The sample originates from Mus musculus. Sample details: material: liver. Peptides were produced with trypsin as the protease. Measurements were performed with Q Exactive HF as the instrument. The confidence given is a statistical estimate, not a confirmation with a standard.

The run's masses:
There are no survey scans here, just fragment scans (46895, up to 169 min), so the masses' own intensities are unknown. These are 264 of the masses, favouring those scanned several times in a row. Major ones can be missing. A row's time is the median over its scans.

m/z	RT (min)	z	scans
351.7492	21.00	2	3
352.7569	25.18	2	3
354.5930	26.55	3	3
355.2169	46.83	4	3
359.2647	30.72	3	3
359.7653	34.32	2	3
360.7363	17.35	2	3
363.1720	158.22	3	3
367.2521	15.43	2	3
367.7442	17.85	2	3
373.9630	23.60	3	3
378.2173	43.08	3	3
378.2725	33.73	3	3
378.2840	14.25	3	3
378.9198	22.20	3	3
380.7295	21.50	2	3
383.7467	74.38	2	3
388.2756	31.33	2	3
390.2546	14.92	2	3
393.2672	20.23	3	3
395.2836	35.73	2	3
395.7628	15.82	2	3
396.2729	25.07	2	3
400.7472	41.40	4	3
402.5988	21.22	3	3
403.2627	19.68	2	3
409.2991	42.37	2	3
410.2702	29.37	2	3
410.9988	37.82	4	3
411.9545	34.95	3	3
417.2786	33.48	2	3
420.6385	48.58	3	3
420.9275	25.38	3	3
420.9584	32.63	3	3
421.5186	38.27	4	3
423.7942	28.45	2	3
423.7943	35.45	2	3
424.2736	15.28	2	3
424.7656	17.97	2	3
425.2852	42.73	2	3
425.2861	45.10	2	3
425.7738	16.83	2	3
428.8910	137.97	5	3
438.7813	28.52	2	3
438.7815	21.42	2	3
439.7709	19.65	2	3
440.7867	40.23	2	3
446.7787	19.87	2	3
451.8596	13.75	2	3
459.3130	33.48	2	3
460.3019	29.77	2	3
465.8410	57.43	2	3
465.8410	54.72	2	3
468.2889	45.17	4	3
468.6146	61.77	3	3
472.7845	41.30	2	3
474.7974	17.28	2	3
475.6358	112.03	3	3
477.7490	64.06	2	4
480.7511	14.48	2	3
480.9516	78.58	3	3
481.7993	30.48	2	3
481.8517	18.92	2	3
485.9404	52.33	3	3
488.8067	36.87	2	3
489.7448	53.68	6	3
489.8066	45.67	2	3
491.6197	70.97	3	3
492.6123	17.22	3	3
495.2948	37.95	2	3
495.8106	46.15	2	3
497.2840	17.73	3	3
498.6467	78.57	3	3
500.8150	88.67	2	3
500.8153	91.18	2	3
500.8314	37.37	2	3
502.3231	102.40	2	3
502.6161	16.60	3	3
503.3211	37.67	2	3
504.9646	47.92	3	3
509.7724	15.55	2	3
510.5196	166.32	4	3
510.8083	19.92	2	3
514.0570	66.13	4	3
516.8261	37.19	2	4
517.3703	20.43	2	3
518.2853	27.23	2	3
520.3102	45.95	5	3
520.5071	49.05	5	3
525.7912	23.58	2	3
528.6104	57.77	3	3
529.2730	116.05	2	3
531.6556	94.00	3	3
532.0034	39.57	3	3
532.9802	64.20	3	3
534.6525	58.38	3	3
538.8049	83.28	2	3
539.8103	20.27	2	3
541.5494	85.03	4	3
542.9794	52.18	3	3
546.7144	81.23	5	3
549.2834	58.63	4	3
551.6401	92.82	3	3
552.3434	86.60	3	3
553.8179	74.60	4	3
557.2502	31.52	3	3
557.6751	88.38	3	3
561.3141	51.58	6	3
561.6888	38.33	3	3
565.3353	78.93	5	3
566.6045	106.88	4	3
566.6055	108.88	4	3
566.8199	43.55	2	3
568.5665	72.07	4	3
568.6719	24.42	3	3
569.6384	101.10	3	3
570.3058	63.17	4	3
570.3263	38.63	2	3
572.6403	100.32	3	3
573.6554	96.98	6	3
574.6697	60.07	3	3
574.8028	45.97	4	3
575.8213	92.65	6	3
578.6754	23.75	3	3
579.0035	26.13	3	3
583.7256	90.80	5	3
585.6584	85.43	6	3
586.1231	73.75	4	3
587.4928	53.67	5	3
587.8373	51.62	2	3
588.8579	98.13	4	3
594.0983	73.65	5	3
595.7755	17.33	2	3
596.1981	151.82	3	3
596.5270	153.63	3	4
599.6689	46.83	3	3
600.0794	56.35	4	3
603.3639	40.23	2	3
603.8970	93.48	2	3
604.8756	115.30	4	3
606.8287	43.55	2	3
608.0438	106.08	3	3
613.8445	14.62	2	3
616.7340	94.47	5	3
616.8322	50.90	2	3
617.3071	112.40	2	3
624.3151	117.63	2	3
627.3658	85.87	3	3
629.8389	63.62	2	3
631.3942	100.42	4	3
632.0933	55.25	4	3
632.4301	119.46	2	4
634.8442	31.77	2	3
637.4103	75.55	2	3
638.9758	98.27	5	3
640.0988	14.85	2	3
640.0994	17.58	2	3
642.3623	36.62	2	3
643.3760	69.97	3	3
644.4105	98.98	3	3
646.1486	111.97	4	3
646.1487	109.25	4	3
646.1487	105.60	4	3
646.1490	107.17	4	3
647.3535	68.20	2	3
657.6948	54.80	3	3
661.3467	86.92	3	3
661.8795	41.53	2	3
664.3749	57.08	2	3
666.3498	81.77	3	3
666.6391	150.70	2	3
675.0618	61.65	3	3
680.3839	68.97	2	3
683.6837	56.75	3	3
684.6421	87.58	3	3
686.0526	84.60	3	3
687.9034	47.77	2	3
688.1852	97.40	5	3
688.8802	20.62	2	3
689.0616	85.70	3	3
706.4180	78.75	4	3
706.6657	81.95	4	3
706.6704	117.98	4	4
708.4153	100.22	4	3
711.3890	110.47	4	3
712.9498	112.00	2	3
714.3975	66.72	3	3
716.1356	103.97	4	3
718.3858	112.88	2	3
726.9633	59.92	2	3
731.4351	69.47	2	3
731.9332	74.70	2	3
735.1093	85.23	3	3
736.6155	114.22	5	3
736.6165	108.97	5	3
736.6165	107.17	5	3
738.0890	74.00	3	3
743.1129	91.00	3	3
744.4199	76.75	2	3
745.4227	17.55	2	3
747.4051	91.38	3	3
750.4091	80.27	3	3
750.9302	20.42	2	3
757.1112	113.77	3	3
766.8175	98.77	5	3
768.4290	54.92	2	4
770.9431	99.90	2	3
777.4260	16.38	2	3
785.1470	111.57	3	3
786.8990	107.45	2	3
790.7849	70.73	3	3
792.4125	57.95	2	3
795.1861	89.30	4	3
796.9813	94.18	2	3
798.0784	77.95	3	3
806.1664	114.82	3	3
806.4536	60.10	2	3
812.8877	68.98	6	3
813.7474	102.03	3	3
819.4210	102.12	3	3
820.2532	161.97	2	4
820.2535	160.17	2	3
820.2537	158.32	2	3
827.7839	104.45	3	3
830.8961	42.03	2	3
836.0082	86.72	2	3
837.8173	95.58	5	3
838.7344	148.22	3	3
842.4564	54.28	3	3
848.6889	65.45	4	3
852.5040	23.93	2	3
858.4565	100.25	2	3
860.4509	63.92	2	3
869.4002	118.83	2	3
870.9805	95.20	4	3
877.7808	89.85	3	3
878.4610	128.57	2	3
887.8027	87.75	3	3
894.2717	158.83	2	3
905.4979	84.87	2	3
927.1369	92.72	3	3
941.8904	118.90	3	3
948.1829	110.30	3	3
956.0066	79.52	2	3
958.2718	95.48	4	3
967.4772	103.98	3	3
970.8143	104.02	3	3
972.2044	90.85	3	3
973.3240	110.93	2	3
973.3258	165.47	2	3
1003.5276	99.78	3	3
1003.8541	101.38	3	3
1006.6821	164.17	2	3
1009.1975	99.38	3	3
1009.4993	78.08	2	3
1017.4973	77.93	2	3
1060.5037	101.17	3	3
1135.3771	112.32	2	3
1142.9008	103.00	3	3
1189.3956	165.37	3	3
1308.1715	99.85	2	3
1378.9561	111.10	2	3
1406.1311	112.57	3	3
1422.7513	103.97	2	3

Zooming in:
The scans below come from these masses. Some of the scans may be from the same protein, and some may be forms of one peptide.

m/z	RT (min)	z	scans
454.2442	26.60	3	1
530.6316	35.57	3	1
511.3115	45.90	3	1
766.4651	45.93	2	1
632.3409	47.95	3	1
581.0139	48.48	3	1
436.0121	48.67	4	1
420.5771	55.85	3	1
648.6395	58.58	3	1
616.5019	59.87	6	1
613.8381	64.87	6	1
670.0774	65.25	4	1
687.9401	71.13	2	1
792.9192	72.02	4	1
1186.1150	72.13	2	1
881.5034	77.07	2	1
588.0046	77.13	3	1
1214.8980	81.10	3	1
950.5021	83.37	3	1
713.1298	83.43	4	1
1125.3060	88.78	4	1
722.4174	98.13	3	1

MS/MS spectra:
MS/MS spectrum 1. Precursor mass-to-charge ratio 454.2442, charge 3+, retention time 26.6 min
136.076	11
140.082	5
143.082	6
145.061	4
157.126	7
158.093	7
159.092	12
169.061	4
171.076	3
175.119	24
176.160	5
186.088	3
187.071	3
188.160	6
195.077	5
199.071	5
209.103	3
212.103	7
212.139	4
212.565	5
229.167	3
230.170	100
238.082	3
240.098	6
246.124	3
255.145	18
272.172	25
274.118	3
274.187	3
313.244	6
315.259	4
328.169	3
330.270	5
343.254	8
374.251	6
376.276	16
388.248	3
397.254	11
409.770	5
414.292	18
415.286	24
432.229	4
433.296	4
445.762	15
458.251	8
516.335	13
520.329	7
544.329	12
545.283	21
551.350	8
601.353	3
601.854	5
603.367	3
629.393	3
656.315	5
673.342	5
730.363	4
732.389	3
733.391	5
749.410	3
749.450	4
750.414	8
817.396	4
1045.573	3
Matches:
* K(+229.16)GESGQSWPR (fairly high)
* (+229.16)-KGESGQSWPR (very low)
Too few site-determining ions to place the modification firmly.
Protein: Prostaglandin E synthase 3 (Ptges3, Q9R0Q7)
Peak assignments, taking the likeliest candidate: 230.170 -> whole tag | 272.172 -> y2 | 175.119 -> y1 | 415.286 -> b2 | 545.283 -> y4 | 255.145 -> y2-NH3 | 516.335 -> a3 | 544.329 -> b3 | 159.092 -> immonium W | 458.251 -> y3 | 158.093 -> y1-NH3 | 330.270 -> a1 | 656.315 -> y5-NH3 | 673.342 -> y5 | 730.363 -> y6 | 817.396 -> y7 | 328.169 -> y5-H2O(2+)

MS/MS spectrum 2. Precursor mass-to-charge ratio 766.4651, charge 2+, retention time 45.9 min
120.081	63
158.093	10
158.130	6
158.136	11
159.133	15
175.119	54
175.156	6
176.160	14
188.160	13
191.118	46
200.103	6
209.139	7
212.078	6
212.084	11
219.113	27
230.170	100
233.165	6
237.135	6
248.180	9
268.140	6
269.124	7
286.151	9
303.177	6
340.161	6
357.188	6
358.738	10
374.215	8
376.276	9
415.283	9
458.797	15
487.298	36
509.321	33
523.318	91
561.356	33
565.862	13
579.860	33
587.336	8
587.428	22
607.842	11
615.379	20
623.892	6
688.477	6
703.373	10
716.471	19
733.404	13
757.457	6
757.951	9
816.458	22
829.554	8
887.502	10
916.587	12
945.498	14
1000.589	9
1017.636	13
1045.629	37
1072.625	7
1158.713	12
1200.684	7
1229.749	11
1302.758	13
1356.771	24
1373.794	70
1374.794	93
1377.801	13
Matches:
* (+229.16)-K(+229.16)ELSEIAQR (high)
Protein: Fructose-bisphosphate aldolase B (Aldob, Q91Y97)
Peak assignments: 230.170 -> whole tag | 523.318 -> b5(2+) | 175.119 -> y1 | 1045.629 -> b5 | 487.298 -> y4 | 579.860 -> b6(2+) | 587.428 -> b1 | 816.458 -> y7 | 615.379 -> b7(2+) | 716.471 -> b2 | 458.797 -> b4(2+) | 945.498 -> y8 | 1017.636 -> a5 | 1158.713 -> b6 | 916.587 -> b4 | 1229.749 -> b7 | 703.373 -> y6 | 158.093 -> y1-NH3 | 286.151 -> y2-NH3 | 757.951 -> precursor-NH3(2+) | 374.215 -> y3 | 829.554 -> b3 | 688.477 -> a2 | 357.188 -> y3-NH3 | 303.177 -> y2 | 757.457 -> precursor-H2O(2+)

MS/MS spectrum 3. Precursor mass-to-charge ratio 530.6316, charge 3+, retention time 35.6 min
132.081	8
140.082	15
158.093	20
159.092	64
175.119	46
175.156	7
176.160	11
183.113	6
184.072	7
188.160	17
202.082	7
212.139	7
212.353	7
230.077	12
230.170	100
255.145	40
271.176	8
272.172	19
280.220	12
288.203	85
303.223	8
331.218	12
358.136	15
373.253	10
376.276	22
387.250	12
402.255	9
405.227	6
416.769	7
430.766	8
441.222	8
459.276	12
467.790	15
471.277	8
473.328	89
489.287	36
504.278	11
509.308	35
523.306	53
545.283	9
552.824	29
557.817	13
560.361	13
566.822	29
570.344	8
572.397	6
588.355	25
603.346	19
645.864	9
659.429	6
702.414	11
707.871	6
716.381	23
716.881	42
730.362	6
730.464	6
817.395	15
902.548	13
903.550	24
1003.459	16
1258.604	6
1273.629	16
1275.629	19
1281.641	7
Relative to scan 1, the neutral mass is about 229.16 Da heavier. Recurring here: scan 1's y1, y2, y4, y6 and y7.
Matches:
* (+229.16)-K(+229.16)GESGQSWPR (high)
Protein: Prostaglandin E synthase 3 (Ptges3, Q9R0Q7)
Peak assignments: 230.170 -> whole tag | 159.092 -> immonium W | 523.306 -> b6(2+) | 175.119 -> y1 | 255.145 -> y2-NH3 | 566.822 -> b7(2+) | 158.093 -> y1-NH3 | 272.172 -> y2 | 1003.459 -> y9 | 817.395 -> y7 | 557.817 -> b7-H2O(2+) | 459.276 -> b5(2+) | 387.250 -> b3(2+) | 545.283 -> y4 | 430.766 -> b4(2+) | 441.222 -> y3-NH3 | 730.362 -> y6

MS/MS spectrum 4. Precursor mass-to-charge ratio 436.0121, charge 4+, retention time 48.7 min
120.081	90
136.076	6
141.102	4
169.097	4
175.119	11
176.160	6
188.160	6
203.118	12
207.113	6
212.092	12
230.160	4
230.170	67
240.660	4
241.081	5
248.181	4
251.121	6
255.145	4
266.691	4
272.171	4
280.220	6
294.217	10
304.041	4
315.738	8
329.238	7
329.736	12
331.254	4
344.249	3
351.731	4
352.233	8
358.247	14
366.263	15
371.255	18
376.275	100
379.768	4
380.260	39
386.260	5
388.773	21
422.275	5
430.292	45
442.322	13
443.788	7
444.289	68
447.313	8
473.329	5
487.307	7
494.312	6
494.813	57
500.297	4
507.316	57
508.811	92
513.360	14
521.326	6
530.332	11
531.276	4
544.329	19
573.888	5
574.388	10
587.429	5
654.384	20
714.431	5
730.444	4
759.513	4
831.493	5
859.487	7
Matches:
* (+229.16)-K(+229.16)ATQEAFMK(+229.16) (high)
Protein: Fructose-bisphosphate aldolase B (Aldob, Q91Y97)
Peak assignments: 376.275 -> y1 | 508.811 -> b5(2+) | 120.081 -> immonium F | 444.289 -> b4(2+) | 230.170 -> whole tag | 507.316 -> y2 | 380.260 -> b3(2+) | 654.384 -> y3 | 544.329 -> b6(2+) | 371.255 -> b3-H2O(2+) | 329.736 -> b2(2+) | 294.217 -> b1(2+) | 587.429 -> b1 | 500.297 -> b5-NH3(2+) | 759.513 -> b3

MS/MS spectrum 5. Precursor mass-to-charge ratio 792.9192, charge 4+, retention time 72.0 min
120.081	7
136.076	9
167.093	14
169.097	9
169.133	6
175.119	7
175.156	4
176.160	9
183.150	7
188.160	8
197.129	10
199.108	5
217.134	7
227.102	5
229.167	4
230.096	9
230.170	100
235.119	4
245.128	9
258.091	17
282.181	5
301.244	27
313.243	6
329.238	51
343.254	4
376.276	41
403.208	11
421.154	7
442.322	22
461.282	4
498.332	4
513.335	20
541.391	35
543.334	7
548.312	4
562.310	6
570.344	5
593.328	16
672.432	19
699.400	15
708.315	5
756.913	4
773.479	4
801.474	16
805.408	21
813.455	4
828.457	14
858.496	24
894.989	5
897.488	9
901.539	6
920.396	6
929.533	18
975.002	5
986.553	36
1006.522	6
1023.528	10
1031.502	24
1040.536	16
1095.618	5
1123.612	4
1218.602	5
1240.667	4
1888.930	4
Matches:
* (+229.16)-VLVMEGAGHPC(+57.02)YLDK(+229.16)PDEWHK(+229.16) (high)
Protein: Putative protein-lysine deacylase ABHD14B (Abhd14b, Q8VCR7)
Peak assignments: 230.170 -> whole tag | 329.238 -> b1 | 376.276 -> y1 | 986.553 -> b8 | 541.391 -> b3 | 301.244 -> a1 | 858.496 -> b6 | 442.322 -> b2 | 513.335 -> y2 | 672.432 -> b4 | 929.533 -> b7 | 258.091 -> internal PC(+57.02) | 1040.536 -> y6 | 801.474 -> b5 | 828.457 -> y4 | 1023.528 -> y12(2+) | 136.076 -> immonium Y | 230.096 -> internal PC(+57.02)-CO | 421.154 -> internal PC(+57.02)Y | 1006.522 -> internal PC(+57.02)YLDK(+229.16) | 562.310 -> b9(2+) | 901.539 -> a7 | 975.002 -> y11(2+) | 570.344 -> internal DK(+229.16)P | 1095.618 -> a9 | 894.989 -> y10(2+) | 773.479 -> a5 | 813.455 -> y9(2+) | 756.913 -> y8(2+) | 1123.612 -> b9 | 235.119 -> internal HP

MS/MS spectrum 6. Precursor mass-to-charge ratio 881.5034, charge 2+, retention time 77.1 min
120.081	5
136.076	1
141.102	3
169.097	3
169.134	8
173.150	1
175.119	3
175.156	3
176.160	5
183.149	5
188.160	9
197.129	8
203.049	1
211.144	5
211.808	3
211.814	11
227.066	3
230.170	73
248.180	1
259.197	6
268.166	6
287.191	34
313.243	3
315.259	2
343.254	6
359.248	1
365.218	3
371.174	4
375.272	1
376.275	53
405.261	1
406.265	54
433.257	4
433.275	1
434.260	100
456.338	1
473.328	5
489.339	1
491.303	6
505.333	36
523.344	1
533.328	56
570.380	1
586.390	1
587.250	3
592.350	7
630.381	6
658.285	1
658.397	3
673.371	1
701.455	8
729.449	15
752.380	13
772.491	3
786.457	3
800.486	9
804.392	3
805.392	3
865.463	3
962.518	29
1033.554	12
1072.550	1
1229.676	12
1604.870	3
Matches:
* (+229.16)-GFVPVAPIC(+57.02)TDK(+229.16) (high)
Protein: Putative protein-lysine deacylase ABHD14B (Abhd14b, Q8VCR7)
Peak assignments: 434.260 -> b2 | 230.170 -> whole tag | 533.328 -> b3 | 406.265 -> a2 | 376.275 -> y1 | 505.333 -> a3 | 287.191 -> b1 | 962.518 -> y6 | 729.449 -> b5 | 752.380 -> y4 | 1033.554 -> y7 | 1229.676 -> y9 | 800.486 -> b6 | 701.455 -> a5 | 169.134 -> internal VP-CO | 197.129 -> internal VP | 592.350 -> y3 | 491.303 -> y2 | 259.197 -> a1 | 630.381 -> b4 | 268.166 -> internal PVA | 183.149 -> internal PI-CO | 211.144 -> internal PI | 120.081 -> immonium F | 371.174 -> internal PIC(+57.02) | 587.250 -> internal PIC(+57.02)TD | 772.491 -> a6 | 141.102 -> internal AP-CO | 365.218 -> internal PVAP | 865.463 -> y5 | 169.097 -> internal AP | 359.248 -> y1-NH3

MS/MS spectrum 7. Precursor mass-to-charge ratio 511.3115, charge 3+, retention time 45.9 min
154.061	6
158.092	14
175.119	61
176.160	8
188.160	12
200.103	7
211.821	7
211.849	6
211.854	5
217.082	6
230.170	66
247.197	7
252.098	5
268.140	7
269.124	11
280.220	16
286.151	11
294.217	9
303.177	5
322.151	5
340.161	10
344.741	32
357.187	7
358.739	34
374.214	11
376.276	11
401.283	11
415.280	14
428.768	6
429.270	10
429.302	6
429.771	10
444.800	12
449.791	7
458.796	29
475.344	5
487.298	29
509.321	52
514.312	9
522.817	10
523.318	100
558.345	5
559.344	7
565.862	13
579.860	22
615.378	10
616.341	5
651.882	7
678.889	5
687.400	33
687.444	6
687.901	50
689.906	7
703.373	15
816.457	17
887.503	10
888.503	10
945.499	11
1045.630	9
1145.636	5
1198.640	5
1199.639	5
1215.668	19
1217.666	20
Same neutral mass as scan 2, at another charge and at about the same time. Recurring here: scan 2's b7(2+), y1, y2, y3, y4, y6, y7 and y8.
Matches:
* (+229.16)-K(+229.16)ELSEIAQR (high)
Protein: Fructose-bisphosphate aldolase B (Aldob, Q91Y97)
Peak assignments: 523.318 -> b5(2+) | 230.170 -> whole tag | 175.119 -> y1 | 358.739 -> b2(2+) | 487.298 -> y4 | 458.796 -> b4(2+) | 579.860 -> b6(2+) | 816.457 -> y7 | 703.373 -> y6 | 415.280 -> b3(2+) | 158.092 -> y1-NH3 | 945.499 -> y8 | 374.214 -> y3 | 286.151 -> y2-NH3 | 615.378 -> b7(2+) | 294.217 -> b1(2+) | 1045.630 -> b5 | 514.312 -> b5-H2O(2+) | 200.103 -> internal AQ | 449.791 -> b4-H2O(2+) | 357.187 -> y3-NH3 | 217.082 -> internal SE | 616.341 -> y5 | 303.177 -> y2

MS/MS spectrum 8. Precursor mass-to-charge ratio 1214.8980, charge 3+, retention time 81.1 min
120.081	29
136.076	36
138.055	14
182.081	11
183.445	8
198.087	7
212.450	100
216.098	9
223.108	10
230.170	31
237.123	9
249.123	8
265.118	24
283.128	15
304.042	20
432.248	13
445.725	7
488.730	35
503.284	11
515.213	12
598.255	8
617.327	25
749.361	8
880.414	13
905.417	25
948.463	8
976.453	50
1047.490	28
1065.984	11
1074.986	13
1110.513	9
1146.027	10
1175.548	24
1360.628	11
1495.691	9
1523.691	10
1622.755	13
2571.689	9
Matches:
* (+229.16)-AMANC(+57.02)QAAQGQYVHTGSSGAAATQSLFTASYTY (high)
Protein: Fructose-bisphosphate aldolase B (Aldob, Q91Y97)
Peak assignments: 976.453 -> b7 | 136.076 -> immonium Y | 230.170 -> whole tag | 120.081 -> immonium F | 1047.490 -> b8 | 905.417 -> b6 | 617.327 -> b4 | 265.118 -> y2-H2O | 1175.548 -> b9 | 283.128 -> y2 | 1622.755 -> b13 | 880.414 -> b14(2+) | 432.248 -> b2 | 1074.986 -> b19(2+) | 515.213 -> y4-H2O | 182.081 -> y1 | 1065.984 -> b19-H2O(2+) | 1360.628 -> b11 | 503.284 -> b3 | 1523.691 -> b12 | 1146.027 -> b21(2+) | 216.098 -> internal QS | 1495.691 -> a12 | 1110.513 -> b20(2+) | 249.123 -> internal FT | 948.463 -> a7 | 198.087 -> internal QS-H2O

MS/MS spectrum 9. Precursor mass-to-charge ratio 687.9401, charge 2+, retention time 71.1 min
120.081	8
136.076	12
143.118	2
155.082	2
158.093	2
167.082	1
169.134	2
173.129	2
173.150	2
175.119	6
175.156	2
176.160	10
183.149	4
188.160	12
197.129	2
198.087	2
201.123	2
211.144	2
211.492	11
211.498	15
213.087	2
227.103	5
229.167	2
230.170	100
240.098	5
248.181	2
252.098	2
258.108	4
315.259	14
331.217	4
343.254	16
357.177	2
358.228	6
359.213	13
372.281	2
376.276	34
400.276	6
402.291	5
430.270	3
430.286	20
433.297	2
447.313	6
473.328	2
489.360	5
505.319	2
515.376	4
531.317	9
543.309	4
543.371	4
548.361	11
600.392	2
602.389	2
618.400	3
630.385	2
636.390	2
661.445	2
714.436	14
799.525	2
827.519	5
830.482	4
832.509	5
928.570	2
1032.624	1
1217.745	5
Matches:
* (+229.16)-LSIGNITAK(+229.16) (high)
Protein: Adaptin ear-binding coat-associated protein 1 (Necap1, Q9CR95)
Peak assignments: 230.170 -> whole tag | 376.276 -> y1 | 430.286 -> b2 | 343.254 -> b1 | 714.436 -> b5 | 315.259 -> a1 | 548.361 -> y3 | 447.313 -> y2 | 832.509 -> y6 | 827.519 -> b6 | 402.291 -> a2 | 543.371 -> b3 | 515.376 -> a3 | 799.525 -> a6 | 661.445 -> y4 | 600.392 -> b4 | 928.570 -> b7 | 1032.624 -> y8

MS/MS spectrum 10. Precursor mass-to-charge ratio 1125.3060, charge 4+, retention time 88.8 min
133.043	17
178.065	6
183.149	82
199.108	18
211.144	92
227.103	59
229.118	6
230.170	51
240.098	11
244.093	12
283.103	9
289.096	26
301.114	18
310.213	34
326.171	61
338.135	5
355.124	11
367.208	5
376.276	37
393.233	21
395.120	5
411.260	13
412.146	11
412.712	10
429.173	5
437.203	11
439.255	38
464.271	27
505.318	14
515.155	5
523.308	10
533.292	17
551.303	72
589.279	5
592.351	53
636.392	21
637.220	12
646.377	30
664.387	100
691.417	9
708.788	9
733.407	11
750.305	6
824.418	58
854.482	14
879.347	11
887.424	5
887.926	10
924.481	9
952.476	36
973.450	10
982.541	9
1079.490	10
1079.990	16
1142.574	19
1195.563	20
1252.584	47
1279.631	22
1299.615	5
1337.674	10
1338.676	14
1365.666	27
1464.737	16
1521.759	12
Matches:
* (+229.16)-YASIC(+57.02)QQN(+0.98)GLVPIVEPEVLPDGDHDLEHC(+57.02)QYVSEK(+229.16) (high)
Protein: Fructose-bisphosphate aldolase B (Aldob, Q91Y97)
Peak assignments: 664.387 -> b4 | 211.144 -> internal PI | 183.149 -> internal PI-CO | 551.303 -> b3 | 326.171 -> internal VEP | 227.103 -> internal EP | 824.418 -> b5 | 592.351 -> y3 | 230.170 -> whole tag | 1252.584 -> b9 | 439.255 -> internal PIVE | 376.276 -> y1 | 952.476 -> b6 | 310.213 -> internal LVP | 646.377 -> b4-H2O | 464.271 -> b2 | 1365.666 -> b10 | 289.096 -> internal C(+57.02)Q | 1279.631 -> y8 | 393.233 -> b1 | 636.392 -> a4 | 1195.563 -> b8 | 1142.574 -> y7 | 199.108 -> internal EP-CO | 301.114 -> internal QN(+0.98)G | 133.043 -> immonium C(cam) | 533.292 -> b3-H2O | 1464.737 -> b11 | 1079.990 -> y16(2+) M+1 | 854.482 -> y5 | 505.318 -> y2 | 1338.676 -> a10 M+1 | 244.093 -> internal QN(+0.98) | 1521.759 -> y10 | 637.220 -> internal PDGDHD | 1079.490 -> y16(2+) | 973.450 -> y14(2+) | 1337.674 -> a10 | 523.308 -> a3 | 887.926 -> y12(2+) M+1 | 691.417 -> y4 | 982.541 -> y6 | 924.481 -> a6 | 229.118 -> internal VE | 887.424 -> y12(2+) | 429.173 -> internal QQN(+0.98)G

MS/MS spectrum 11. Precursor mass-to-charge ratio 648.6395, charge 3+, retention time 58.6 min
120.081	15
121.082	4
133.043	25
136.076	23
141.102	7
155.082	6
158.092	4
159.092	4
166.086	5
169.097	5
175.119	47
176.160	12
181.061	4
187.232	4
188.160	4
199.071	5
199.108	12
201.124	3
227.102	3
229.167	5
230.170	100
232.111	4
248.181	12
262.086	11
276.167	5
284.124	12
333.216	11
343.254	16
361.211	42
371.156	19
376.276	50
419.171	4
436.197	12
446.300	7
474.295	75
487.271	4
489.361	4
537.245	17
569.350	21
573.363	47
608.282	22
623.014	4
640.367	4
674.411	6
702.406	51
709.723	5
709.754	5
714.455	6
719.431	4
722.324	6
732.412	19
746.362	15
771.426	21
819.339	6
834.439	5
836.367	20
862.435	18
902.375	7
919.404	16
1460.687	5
Matches:
* (+229.16)-MIVEC(+57.02)VM(+15.99)NNATC(+57.02)TR (high)
Protein: Fatty acid-binding protein 5 (Fabp5, Q05816)
Peak assignments: 230.170 -> whole tag | 474.295 -> b2 | 702.406 -> b4 | 175.119 -> y1 | 573.363 -> b3 | 361.211 -> b1 | 133.043 -> immonium C(cam) | 608.282 -> y5 | 836.367 -> y7 | 862.435 -> b5 | 537.245 -> y4 | 919.404 -> y8-CH4SO | 436.197 -> y3 | 333.216 -> a1 | 262.086 -> internal M(+15.99)N | 446.300 -> a2 | 819.339 -> y7-NH3 | 722.324 -> y6 | 674.411 -> a4 | 834.439 -> a5 | 276.167 -> y2 | 158.092 -> y1-NH3 | 419.171 -> y3-NH3

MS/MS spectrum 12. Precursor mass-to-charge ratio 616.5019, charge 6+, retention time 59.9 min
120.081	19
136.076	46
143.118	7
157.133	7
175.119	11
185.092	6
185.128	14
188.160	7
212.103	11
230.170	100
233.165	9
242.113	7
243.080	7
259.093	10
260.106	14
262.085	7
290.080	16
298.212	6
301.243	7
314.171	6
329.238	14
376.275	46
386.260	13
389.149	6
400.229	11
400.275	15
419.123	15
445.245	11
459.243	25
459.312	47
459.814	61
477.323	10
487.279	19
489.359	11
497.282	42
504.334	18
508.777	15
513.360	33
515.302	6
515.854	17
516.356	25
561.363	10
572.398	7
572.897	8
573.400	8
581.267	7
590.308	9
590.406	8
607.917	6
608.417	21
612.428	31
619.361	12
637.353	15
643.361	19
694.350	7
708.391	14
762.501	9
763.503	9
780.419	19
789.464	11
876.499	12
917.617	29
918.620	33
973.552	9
Matches:
* (+229.16)-ALNDHHVYLEGTLLK(+229.16)PNM(+15.99)VTAGHAC(+57.02)TK(+229.16) (fairly high)
Protein: Fructose-bisphosphate aldolase B (Aldob, Q91Y97)
Peak assignments: 230.170 -> whole tag | 459.312 -> y2-H2O | 376.275 -> y1 | 136.076 -> immonium Y | 459.243 -> b6(2+) | 643.361 -> b4 | 780.419 -> b5 | 508.777 -> b7(2+) | 637.353 -> y3 | 708.391 -> y4 | 477.323 -> y2 | 590.308 -> b8(2+)

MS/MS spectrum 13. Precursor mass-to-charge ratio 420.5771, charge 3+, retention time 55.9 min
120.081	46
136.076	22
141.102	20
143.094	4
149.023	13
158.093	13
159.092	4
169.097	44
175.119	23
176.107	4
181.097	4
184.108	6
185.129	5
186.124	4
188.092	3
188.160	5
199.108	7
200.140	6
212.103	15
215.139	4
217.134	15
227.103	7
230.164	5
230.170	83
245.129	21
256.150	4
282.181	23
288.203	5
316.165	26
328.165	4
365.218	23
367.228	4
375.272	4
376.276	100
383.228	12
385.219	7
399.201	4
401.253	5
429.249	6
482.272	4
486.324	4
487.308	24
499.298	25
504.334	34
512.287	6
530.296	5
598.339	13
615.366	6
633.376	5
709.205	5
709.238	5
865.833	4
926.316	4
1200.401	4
Matches:
* FPALTPEQK(+229.16) (high)
Protein: Fructose-bisphosphate aldolase B (Aldob, Q91Y97)
Peak assignments: 376.276 -> y1 | 230.170 -> whole tag | 120.081 -> immonium F | 169.097 -> internal PA | 504.334 -> y2 | 316.165 -> b3 | 499.298 -> y7-H2O(2+) | 487.308 -> y2-NH3 | 282.181 -> internal PAL | 245.129 -> b2 | 141.102 -> internal PA-CO | 217.134 -> a2 | 383.228 -> internal PALT | 227.103 -> internal PE | 199.108 -> internal TP | 512.287 -> b5-H2O | 615.366 -> y3-H2O | 429.249 -> b4 | 401.253 -> a4 | 633.376 -> y3 | 185.129 -> internal AL | 530.296 -> b5 | 486.324 -> y2-H2O | 215.139 -> internal LT | 181.097 -> internal TP-H2O

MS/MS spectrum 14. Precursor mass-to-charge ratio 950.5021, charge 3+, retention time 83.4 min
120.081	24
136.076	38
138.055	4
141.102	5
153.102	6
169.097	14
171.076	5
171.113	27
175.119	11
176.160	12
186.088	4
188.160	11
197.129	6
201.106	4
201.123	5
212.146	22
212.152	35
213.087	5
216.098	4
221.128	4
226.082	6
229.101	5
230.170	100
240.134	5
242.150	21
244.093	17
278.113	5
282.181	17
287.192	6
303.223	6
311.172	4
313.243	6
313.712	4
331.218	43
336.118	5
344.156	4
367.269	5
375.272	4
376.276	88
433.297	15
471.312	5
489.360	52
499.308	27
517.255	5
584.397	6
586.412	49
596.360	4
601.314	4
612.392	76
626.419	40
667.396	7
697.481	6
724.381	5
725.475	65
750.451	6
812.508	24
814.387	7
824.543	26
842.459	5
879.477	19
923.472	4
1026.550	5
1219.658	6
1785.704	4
Matches:
* (+229.16)-TPALIVYGDQDPMGSSSFQHLK(+229.16) (fairly high)
Protein: Putative protein-lysine deacylase ABHD14B (Abhd14b, Q8VCR7)
Peak assignments: 230.170 -> whole tag | 376.276 -> y1 | 612.392 -> b4 | 725.475 -> b5 | 489.360 -> y2 | 331.218 -> b1 | 626.419 -> y3 | 136.076 -> immonium Y | 499.308 -> b3 | 824.543 -> b6 | 120.081 -> immonium F | 282.181 -> internal PAL | 244.093 -> internal DQ | 169.097 -> internal PA | 1219.658 -> y9 | 584.397 -> a4 | 303.223 -> a1 | 697.481 -> a5 | 724.381 -> y11(2+) | 229.101 -> internal PM | 471.312 -> a3 | 213.087 -> internal DP | 141.102 -> internal PA-CO | 336.118 -> internal YGD | 201.106 -> internal PM-CO | 313.712 -> y3(2+) | 216.098 -> internal DQ-CO

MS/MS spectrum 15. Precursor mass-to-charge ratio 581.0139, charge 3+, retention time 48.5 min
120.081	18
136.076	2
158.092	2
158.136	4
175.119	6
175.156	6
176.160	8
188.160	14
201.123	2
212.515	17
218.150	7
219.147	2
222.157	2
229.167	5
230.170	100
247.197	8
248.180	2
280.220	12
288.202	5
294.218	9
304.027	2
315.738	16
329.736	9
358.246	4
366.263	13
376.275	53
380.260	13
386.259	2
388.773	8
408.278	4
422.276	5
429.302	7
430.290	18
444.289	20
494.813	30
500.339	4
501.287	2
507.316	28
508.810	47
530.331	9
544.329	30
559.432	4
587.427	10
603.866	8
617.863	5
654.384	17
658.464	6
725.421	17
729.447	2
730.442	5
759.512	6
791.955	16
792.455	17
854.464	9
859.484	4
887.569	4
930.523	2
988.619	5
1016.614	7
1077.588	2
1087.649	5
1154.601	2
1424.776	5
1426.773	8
The same neutral mass as scan 4, at another charge and at about the same time. Shared peaks include that scan's b3, b3(2+), b4(2+), b5(2+), b6(2+), y1, y2 and y3.
Matches:
* (+229.16)-K(+229.16)ATQEAFMK(+229.16) (high)
Protein: Fructose-bisphosphate aldolase B (Aldob, Q91Y97)
Peak assignments: 230.170 -> whole tag | 376.275 -> y1 | 508.810 -> b5(2+) | 544.329 -> b6(2+) | 507.316 -> y2 | 444.289 -> b4(2+) | 120.081 -> immonium F | 725.421 -> y4 | 654.384 -> y3 | 380.260 -> b3(2+) | 587.427 -> b1 | 329.736 -> b2(2+) | 294.218 -> b1(2+) | 854.464 -> y5 | 1016.614 -> b5 | 658.464 -> b2 | 759.512 -> b3 | 617.863 -> b7(2+) | 1087.649 -> b6 | 988.619 -> a5 | 887.569 -> b4 | 559.432 -> a1 | 1154.601 -> y8

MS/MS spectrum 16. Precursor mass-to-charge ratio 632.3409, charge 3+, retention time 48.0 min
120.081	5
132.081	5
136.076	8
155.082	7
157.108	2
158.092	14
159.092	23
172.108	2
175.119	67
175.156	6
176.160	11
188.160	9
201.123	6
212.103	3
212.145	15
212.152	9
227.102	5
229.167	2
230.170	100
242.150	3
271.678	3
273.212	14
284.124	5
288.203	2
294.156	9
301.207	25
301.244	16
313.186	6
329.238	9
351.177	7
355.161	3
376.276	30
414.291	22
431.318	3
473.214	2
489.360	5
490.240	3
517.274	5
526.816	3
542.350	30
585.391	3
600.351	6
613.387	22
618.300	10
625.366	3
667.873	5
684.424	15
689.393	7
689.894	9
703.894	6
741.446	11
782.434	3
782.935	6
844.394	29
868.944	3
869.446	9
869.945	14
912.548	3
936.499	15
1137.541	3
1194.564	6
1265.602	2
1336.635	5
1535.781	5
Matches:
* (+229.16)-ALQAAGPGRPEGAWER (high)
Protein: Uncharacterized protein C2orf72 homolog (Q9CYS6)
Peak assignments: 230.170 -> whole tag | 175.119 -> y1 | 542.350 -> b3 | 844.394 -> y7 | 301.207 -> b1 | 159.092 -> immonium W | 613.387 -> b4 | 414.291 -> b2 | 684.424 -> b5 | 273.212 -> a1 | 158.092 -> y1-NH3 | 741.446 -> b6 | 618.300 -> y5 | 155.082 -> internal GP | 313.186 -> internal LQA | 1194.564 -> y11-NH3 | 667.873 -> b12(2+) | 227.102 -> internal PE | 1336.635 -> y13-NH3 | 284.124 -> internal PEG | 212.103 -> internal GPG | 585.391 -> a4 | 242.150 -> internal LQ | 355.161 -> internal PEGA | 1137.541 -> y10-NH3 | 490.240 -> y3 | 1265.602 -> y12-NH3 | 157.108 -> y1-H2O | 473.214 -> y3-NH3

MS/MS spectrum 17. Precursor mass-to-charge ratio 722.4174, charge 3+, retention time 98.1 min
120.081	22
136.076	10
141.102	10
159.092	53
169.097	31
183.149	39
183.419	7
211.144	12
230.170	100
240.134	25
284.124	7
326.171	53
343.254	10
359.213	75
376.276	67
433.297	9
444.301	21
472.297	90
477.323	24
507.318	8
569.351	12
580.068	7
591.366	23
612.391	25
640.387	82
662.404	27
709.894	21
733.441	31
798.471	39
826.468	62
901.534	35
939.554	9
Matches:
* (+229.16)-EIPAWIPLDPAAANTK(+229.16) (high)
Protein: Zinc-alpha-2-glycoprotein (Azgp1, Q64726)
Peak assignments: 230.170 -> whole tag | 472.297 -> b2 | 640.387 -> b4 | 359.213 -> b1 | 376.276 -> y1 | 826.468 -> b5 | 326.171 -> internal PLD | 159.092 -> immonium W | 183.149 -> internal IP-CO | 798.471 -> a5 | 901.534 -> y7 | 733.441 -> y5 | 169.097 -> internal PA | 662.404 -> y4 | 240.134 -> internal PAA | 612.391 -> a4 | 477.323 -> y2 | 591.366 -> y3 | 444.301 -> a2 | 211.144 -> internal IP | 569.351 -> b3 | 141.102 -> internal PA-CO | 939.554 -> b6 | 284.124 -> internal DPA

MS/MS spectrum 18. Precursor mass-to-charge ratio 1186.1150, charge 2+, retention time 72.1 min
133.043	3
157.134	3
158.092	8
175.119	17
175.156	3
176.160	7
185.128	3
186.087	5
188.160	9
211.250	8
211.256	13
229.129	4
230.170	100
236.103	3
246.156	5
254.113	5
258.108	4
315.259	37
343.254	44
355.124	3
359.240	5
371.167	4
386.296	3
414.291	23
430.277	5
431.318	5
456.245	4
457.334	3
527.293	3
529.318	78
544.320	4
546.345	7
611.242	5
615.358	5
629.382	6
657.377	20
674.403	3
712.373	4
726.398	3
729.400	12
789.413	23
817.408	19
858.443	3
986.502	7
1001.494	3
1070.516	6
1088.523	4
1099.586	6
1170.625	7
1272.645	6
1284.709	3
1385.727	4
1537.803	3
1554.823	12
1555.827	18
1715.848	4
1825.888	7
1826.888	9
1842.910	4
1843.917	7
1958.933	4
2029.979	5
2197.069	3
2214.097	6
Matches:
* (+229.16)-IADQC(+57.02)PSSLAIQENANALAR (high)
Protein: Fructose-bisphosphate aldolase B (Aldob, Q91Y97)
Peak assignments: 230.170 -> whole tag | 529.318 -> b3 | 343.254 -> b1 | 315.259 -> a1 | 414.291 -> b2 | 789.413 -> a5 | 657.377 -> b4 | 817.408 -> b5 | 1555.827 -> y15 M+1 | 175.119 -> y1 | 1554.823 -> y15 | 729.400 -> y7 | 1826.888 -> y17-NH3 M+1 | 158.092 -> y1-NH3 | 1843.917 -> y17 M+1 | 1170.625 -> y11 | 1825.888 -> y17-NH3 | 986.502 -> y9 | 629.382 -> a4 | 1272.645 -> b10 | 1070.516 -> b8-H2O | 1099.586 -> y10 | 359.240 -> y3 | 246.156 -> y2 | 615.358 -> y6 | 430.277 -> y4 | 186.087 -> internal NA | 456.245 -> internal PSSLA | 1842.910 -> y17 | 1088.523 -> b8 | 544.320 -> y5 | 229.129 -> y2-NH3 | 371.167 -> internal NANA | 712.373 -> y7-NH3 | 1385.727 -> b11 | 258.108 -> internal QE | 1537.803 -> y15-NH3 | 858.443 -> y8 | 1001.494 -> b7 | 157.134 -> internal LA-CO | 386.296 -> a2 | 527.293 -> y5-NH3 | 185.128 -> internal LA | 133.043 -> immonium C(cam)

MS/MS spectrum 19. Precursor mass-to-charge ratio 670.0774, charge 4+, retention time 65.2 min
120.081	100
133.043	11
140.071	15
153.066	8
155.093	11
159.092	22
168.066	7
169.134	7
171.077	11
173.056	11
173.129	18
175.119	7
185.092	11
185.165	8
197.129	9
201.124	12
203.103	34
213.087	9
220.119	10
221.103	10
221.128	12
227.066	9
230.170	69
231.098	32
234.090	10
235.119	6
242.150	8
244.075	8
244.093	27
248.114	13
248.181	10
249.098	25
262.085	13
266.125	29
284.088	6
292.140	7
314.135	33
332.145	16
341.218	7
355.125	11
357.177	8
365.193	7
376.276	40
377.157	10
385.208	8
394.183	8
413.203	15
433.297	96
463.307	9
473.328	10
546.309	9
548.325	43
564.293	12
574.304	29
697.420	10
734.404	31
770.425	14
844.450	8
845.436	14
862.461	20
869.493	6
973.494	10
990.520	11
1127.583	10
Matches:
* TETVC(+57.02)TFQDGALVQHQQWDGK(+229.16) (fairly high)
Protein: Fatty acid-binding protein 5 (Fabp5, Q05816)
Peak assignments: 120.081 -> immonium F | 433.297 -> y2 | 230.170 -> whole tag | 548.325 -> y3 | 376.276 -> y1 | 203.103 -> a2 | 314.135 -> b3-H2O | 231.098 -> b2 | 734.404 -> y4 | 266.125 -> internal QH | 244.093 -> internal QD | 159.092 -> immonium W | 862.461 -> y5 | 173.129 -> internal TV-CO | 332.145 -> b3 | 413.203 -> b4-H2O | 845.436 -> y5-NH3 | 262.085 -> internal C(+57.02)T | 201.124 -> internal TV | 564.293 -> y7(2+) | 990.520 -> y6 | 173.056 -> internal DG | 133.043 -> immonium C(cam) | 973.494 -> y6-NH3 | 1127.583 -> y7 | 234.090 -> internal C(+57.02)T-CO | 213.087 -> b2-H2O | 844.450 -> y5-H2O | 357.177 -> internal DGAL | 244.075 -> internal C(+57.02)T-H2O | 242.150 -> internal GAL | 394.183 -> internal QHQ | 365.193 -> internal VQH | 341.218 -> internal LVQ

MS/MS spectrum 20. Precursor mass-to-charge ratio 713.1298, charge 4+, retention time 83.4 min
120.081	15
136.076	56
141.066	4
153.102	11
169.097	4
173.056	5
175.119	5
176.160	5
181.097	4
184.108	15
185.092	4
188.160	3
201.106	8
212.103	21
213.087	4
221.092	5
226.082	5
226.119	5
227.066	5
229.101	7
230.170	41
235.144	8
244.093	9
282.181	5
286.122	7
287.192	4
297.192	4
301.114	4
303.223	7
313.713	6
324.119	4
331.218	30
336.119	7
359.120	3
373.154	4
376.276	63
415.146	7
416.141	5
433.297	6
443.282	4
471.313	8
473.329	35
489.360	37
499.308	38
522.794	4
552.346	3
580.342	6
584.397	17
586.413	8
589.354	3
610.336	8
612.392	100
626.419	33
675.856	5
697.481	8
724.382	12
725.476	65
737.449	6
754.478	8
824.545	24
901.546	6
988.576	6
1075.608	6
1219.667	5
The same neutral mass as scan 14, at another charge and at about the same time. Recurring here: scan 14's b5, b6, y1, y2, y3, y3(2+), y9 and y11(2+).
Matches:
* (+229.16)-TPALIVYGDQDPMGSSSFQHLK(+229.16) (high)
Protein: Putative protein-lysine deacylase ABHD14B (Abhd14b, Q8VCR7)
Peak assignments: 612.392 -> b4 | 725.476 -> b5 | 376.276 -> y1 | 136.076 -> immonium Y | 230.170 -> whole tag | 499.308 -> b3 | 489.360 -> y2 | 626.419 -> y3 | 331.218 -> b1 | 824.545 -> b6 | 584.397 -> a4 | 120.081 -> immonium F | 724.382 -> y11(2+) | 244.093 -> internal DQ | 201.106 -> internal PM-CO | 610.336 -> y9(2+) | 697.481 -> a5 | 754.478 -> y4 | 471.313 -> a3 | 336.119 -> internal YGD | 286.122 -> internal PMG | 229.101 -> internal PM | 303.223 -> a1 | 988.576 -> y6 | 1075.608 -> y7 | 901.546 -> y5 | 313.713 -> y3(2+) | 737.449 -> y4-NH3 | 1219.667 -> y9 | 282.181 -> internal PAL | 416.141 -> internal GDQD | 173.056 -> internal GD | 221.092 -> internal YG | 675.856 -> y10(2+) | 213.087 -> internal DP | 373.154 -> internal PMGS | 169.097 -> internal PA | 301.114 -> internal GDQ | 185.092 -> internal DP-CO | 359.120 -> internal DQD

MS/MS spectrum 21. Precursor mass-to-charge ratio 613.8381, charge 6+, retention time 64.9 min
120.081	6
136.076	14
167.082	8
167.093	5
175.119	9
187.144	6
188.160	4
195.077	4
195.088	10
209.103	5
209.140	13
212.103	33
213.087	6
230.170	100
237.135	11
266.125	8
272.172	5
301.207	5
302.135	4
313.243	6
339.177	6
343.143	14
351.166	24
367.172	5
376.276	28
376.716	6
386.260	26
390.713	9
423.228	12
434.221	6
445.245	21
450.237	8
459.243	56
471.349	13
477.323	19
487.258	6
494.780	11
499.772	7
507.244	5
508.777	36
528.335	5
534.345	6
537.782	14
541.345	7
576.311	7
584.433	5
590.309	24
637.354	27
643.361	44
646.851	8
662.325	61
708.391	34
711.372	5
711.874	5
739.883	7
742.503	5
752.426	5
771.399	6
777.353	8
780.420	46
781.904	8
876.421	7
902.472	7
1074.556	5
Against scan 12, this peptide measures about 15.98 Da lighter. Recurring here: that scan's b5, b6(2+), b7(2+), b8(2+), y1, y2, y3 and y4.
Matches:
* (+229.16)-ALNDHHVYLEGTLLK(+229.16)PNMVTAGHAC(+57.02)TK(+229.16) (high)
Protein: Fructose-bisphosphate aldolase B (Aldob, Q91Y97)
Peak assignments: 230.170 -> whole tag | 459.243 -> b6(2+) | 780.420 -> b5 | 643.361 -> b4 | 508.777 -> b7(2+) | 708.391 -> y4 | 212.103 -> internal PN | 376.276 -> y1 | 637.354 -> y3 | 590.309 -> b8(2+) | 477.323 -> y2 | 136.076 -> immonium Y | 537.782 -> y8(2+) | 343.143 -> internal PNM | 209.140 -> internal HV-CO | 471.349 -> internal LK(+229.16) | 423.228 -> y5(2+) | 237.135 -> internal HV | 195.088 -> internal GH | 390.713 -> b5(2+) | 450.237 -> b6-H2O(2+) | 266.125 -> internal AGH | 646.851 -> b9(2+) | 739.883 -> b11(2+) | 499.772 -> b7-H2O(2+) | 902.472 -> y6 | 487.258 -> y7(2+) | 167.093 -> internal GH-CO | 752.426 -> a5 | 209.103 -> internal HA | 584.433 -> internal LLK(+229.16) | 367.172 -> internal TAGH | 711.874 -> b10(2+) M+1 | 711.372 -> b10(2+) | 528.335 -> b3 | 1074.556 -> y8 | 301.207 -> b1

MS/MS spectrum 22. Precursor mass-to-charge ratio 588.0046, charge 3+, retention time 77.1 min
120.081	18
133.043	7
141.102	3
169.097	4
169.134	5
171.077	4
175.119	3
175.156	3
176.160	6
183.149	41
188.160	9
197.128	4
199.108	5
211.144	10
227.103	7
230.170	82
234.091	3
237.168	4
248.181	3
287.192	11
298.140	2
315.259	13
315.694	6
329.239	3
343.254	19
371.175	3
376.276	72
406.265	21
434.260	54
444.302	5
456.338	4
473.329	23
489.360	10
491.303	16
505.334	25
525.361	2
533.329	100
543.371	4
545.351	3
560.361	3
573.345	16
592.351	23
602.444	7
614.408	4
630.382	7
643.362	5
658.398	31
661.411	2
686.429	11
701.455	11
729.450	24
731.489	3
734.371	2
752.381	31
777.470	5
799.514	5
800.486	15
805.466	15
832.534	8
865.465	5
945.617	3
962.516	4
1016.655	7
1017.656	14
Same neutral mass as scan 6, at another charge and at about the same time. Recurring here: scan 6's b5, b6, y1, y2, y3, y4, y5 and y6.
Matches:
* (+229.16)-GFVPVAPIC(+57.02)TDK(+229.16) (high)
Protein: Putative protein-lysine deacylase ABHD14B (Abhd14b, Q8VCR7)
Peak assignments: 533.329 -> b3 | 230.170 -> whole tag | 376.276 -> y1 | 434.260 -> b2 | 183.149 -> internal PI-CO | 752.381 -> y4 | 505.334 -> a3 | 729.450 -> b5 | 592.351 -> y3 | 406.265 -> a2 | 120.081 -> immonium F | 491.303 -> y2 | 800.486 -> b6 | 287.192 -> b1 | 701.455 -> a5 | 211.144 -> internal PI | 133.043 -> immonium C(cam) | 630.382 -> b4 | 865.465 -> y5 | 169.134 -> internal VP-CO | 169.097 -> internal AP | 197.128 -> internal VP | 962.516 -> y6 | 371.175 -> internal PIC(+57.02) | 141.102 -> internal AP-CO | 734.371 -> y4-H2O

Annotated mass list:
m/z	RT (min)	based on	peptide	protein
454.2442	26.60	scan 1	K(+229.16)GESGQSWPR (site uncertain)	Ptges3
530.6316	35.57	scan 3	(+229.16)-K(+229.16)GESGQSWPR	Ptges3
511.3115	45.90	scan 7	(+229.16)-K(+229.16)ELSEIAQR	Aldob
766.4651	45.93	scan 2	(+229.16)-K(+229.16)ELSEIAQR	Aldob
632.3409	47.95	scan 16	(+229.16)-ALQAAGPGRPEGAWER	Uncharacterized protein C2orf72 homolog (Q9CYS6)
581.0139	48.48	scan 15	(+229.16)-K(+229.16)ATQEAFMK(+229.16)	Aldob
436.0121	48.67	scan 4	(+229.16)-K(+229.16)ATQEAFMK(+229.16)	Aldob
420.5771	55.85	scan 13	FPALTPEQK(+229.16)	Aldob
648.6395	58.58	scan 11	(+229.16)-MIVEC(+57.02)VM(+15.99)NNATC(+57.02)TR	Fabp5
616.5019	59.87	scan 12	(+229.16)-ALNDHHVYLEGTLLK(+229.16)PNM(+15.99)VTAGHAC(+57.02)TK(+229.16)	Aldob
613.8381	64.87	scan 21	(+229.16)-ALNDHHVYLEGTLLK(+229.16)PNMVTAGHAC(+57.02)TK(+229.16)	Aldob
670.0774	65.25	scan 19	TETVC(+57.02)TFQDGALVQHQQWDGK(+229.16)	Fabp5
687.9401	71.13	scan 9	(+229.16)-LSIGNITAK(+229.16)	Necap1
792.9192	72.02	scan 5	(+229.16)-VLVMEGAGHPC(+57.02)YLDK(+229.16)PDEWHK(+229.16)	Abhd14b
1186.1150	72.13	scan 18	(+229.16)-IADQC(+57.02)PSSLAIQENANALAR	Aldob
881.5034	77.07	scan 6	(+229.16)-GFVPVAPIC(+57.02)TDK(+229.16)	Abhd14b
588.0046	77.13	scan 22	(+229.16)-GFVPVAPIC(+57.02)TDK(+229.16)	Abhd14b
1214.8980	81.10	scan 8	(+229.16)-AMANC(+57.02)QAAQGQYVHTGSSGAAATQSLFTASYTY	Aldob
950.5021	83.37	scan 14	(+229.16)-TPALIVYGDQDPMGSSSFQHLK(+229.16)	Abhd14b
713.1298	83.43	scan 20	(+229.16)-TPALIVYGDQDPMGSSSFQHLK(+229.16)	Abhd14b
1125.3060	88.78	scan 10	(+229.16)-YASIC(+57.02)QQN(+0.98)GLVPIVEPEVLPDGDHDLEHC(+57.02)QYVSEK(+229.16)	Aldob
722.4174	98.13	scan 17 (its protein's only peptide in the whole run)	(+229.16)-EIPAWIPLDPAAANTK(+229.16)	Azgp1 (rests on one peptide)

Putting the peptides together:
- Scans 2, 4, 7, 8, 10, 12, 13, 15, 18 and 21: 7 peptides of Fructose-bisphosphate aldolase B (Aldob, Q91Y97). These scans cover residues 5-22, 154-208, 216-242, 322-330 and 332-364 of its 364 residues.
- Scans 5, 6, 14, 20 and 22: 3 peptides of Putative protein-lysine deacylase ABHD14B (Abhd14b, Q8VCR7). These scans cover residues 130-141, 152-173 and 180-200 of its 210 residues.
- Scans 11 and 19: 2 peptides of Fatty acid-binding protein 5 (Fabp5, Q05816). These scans cover residues 83-103 and 116-129 of its 135 residues.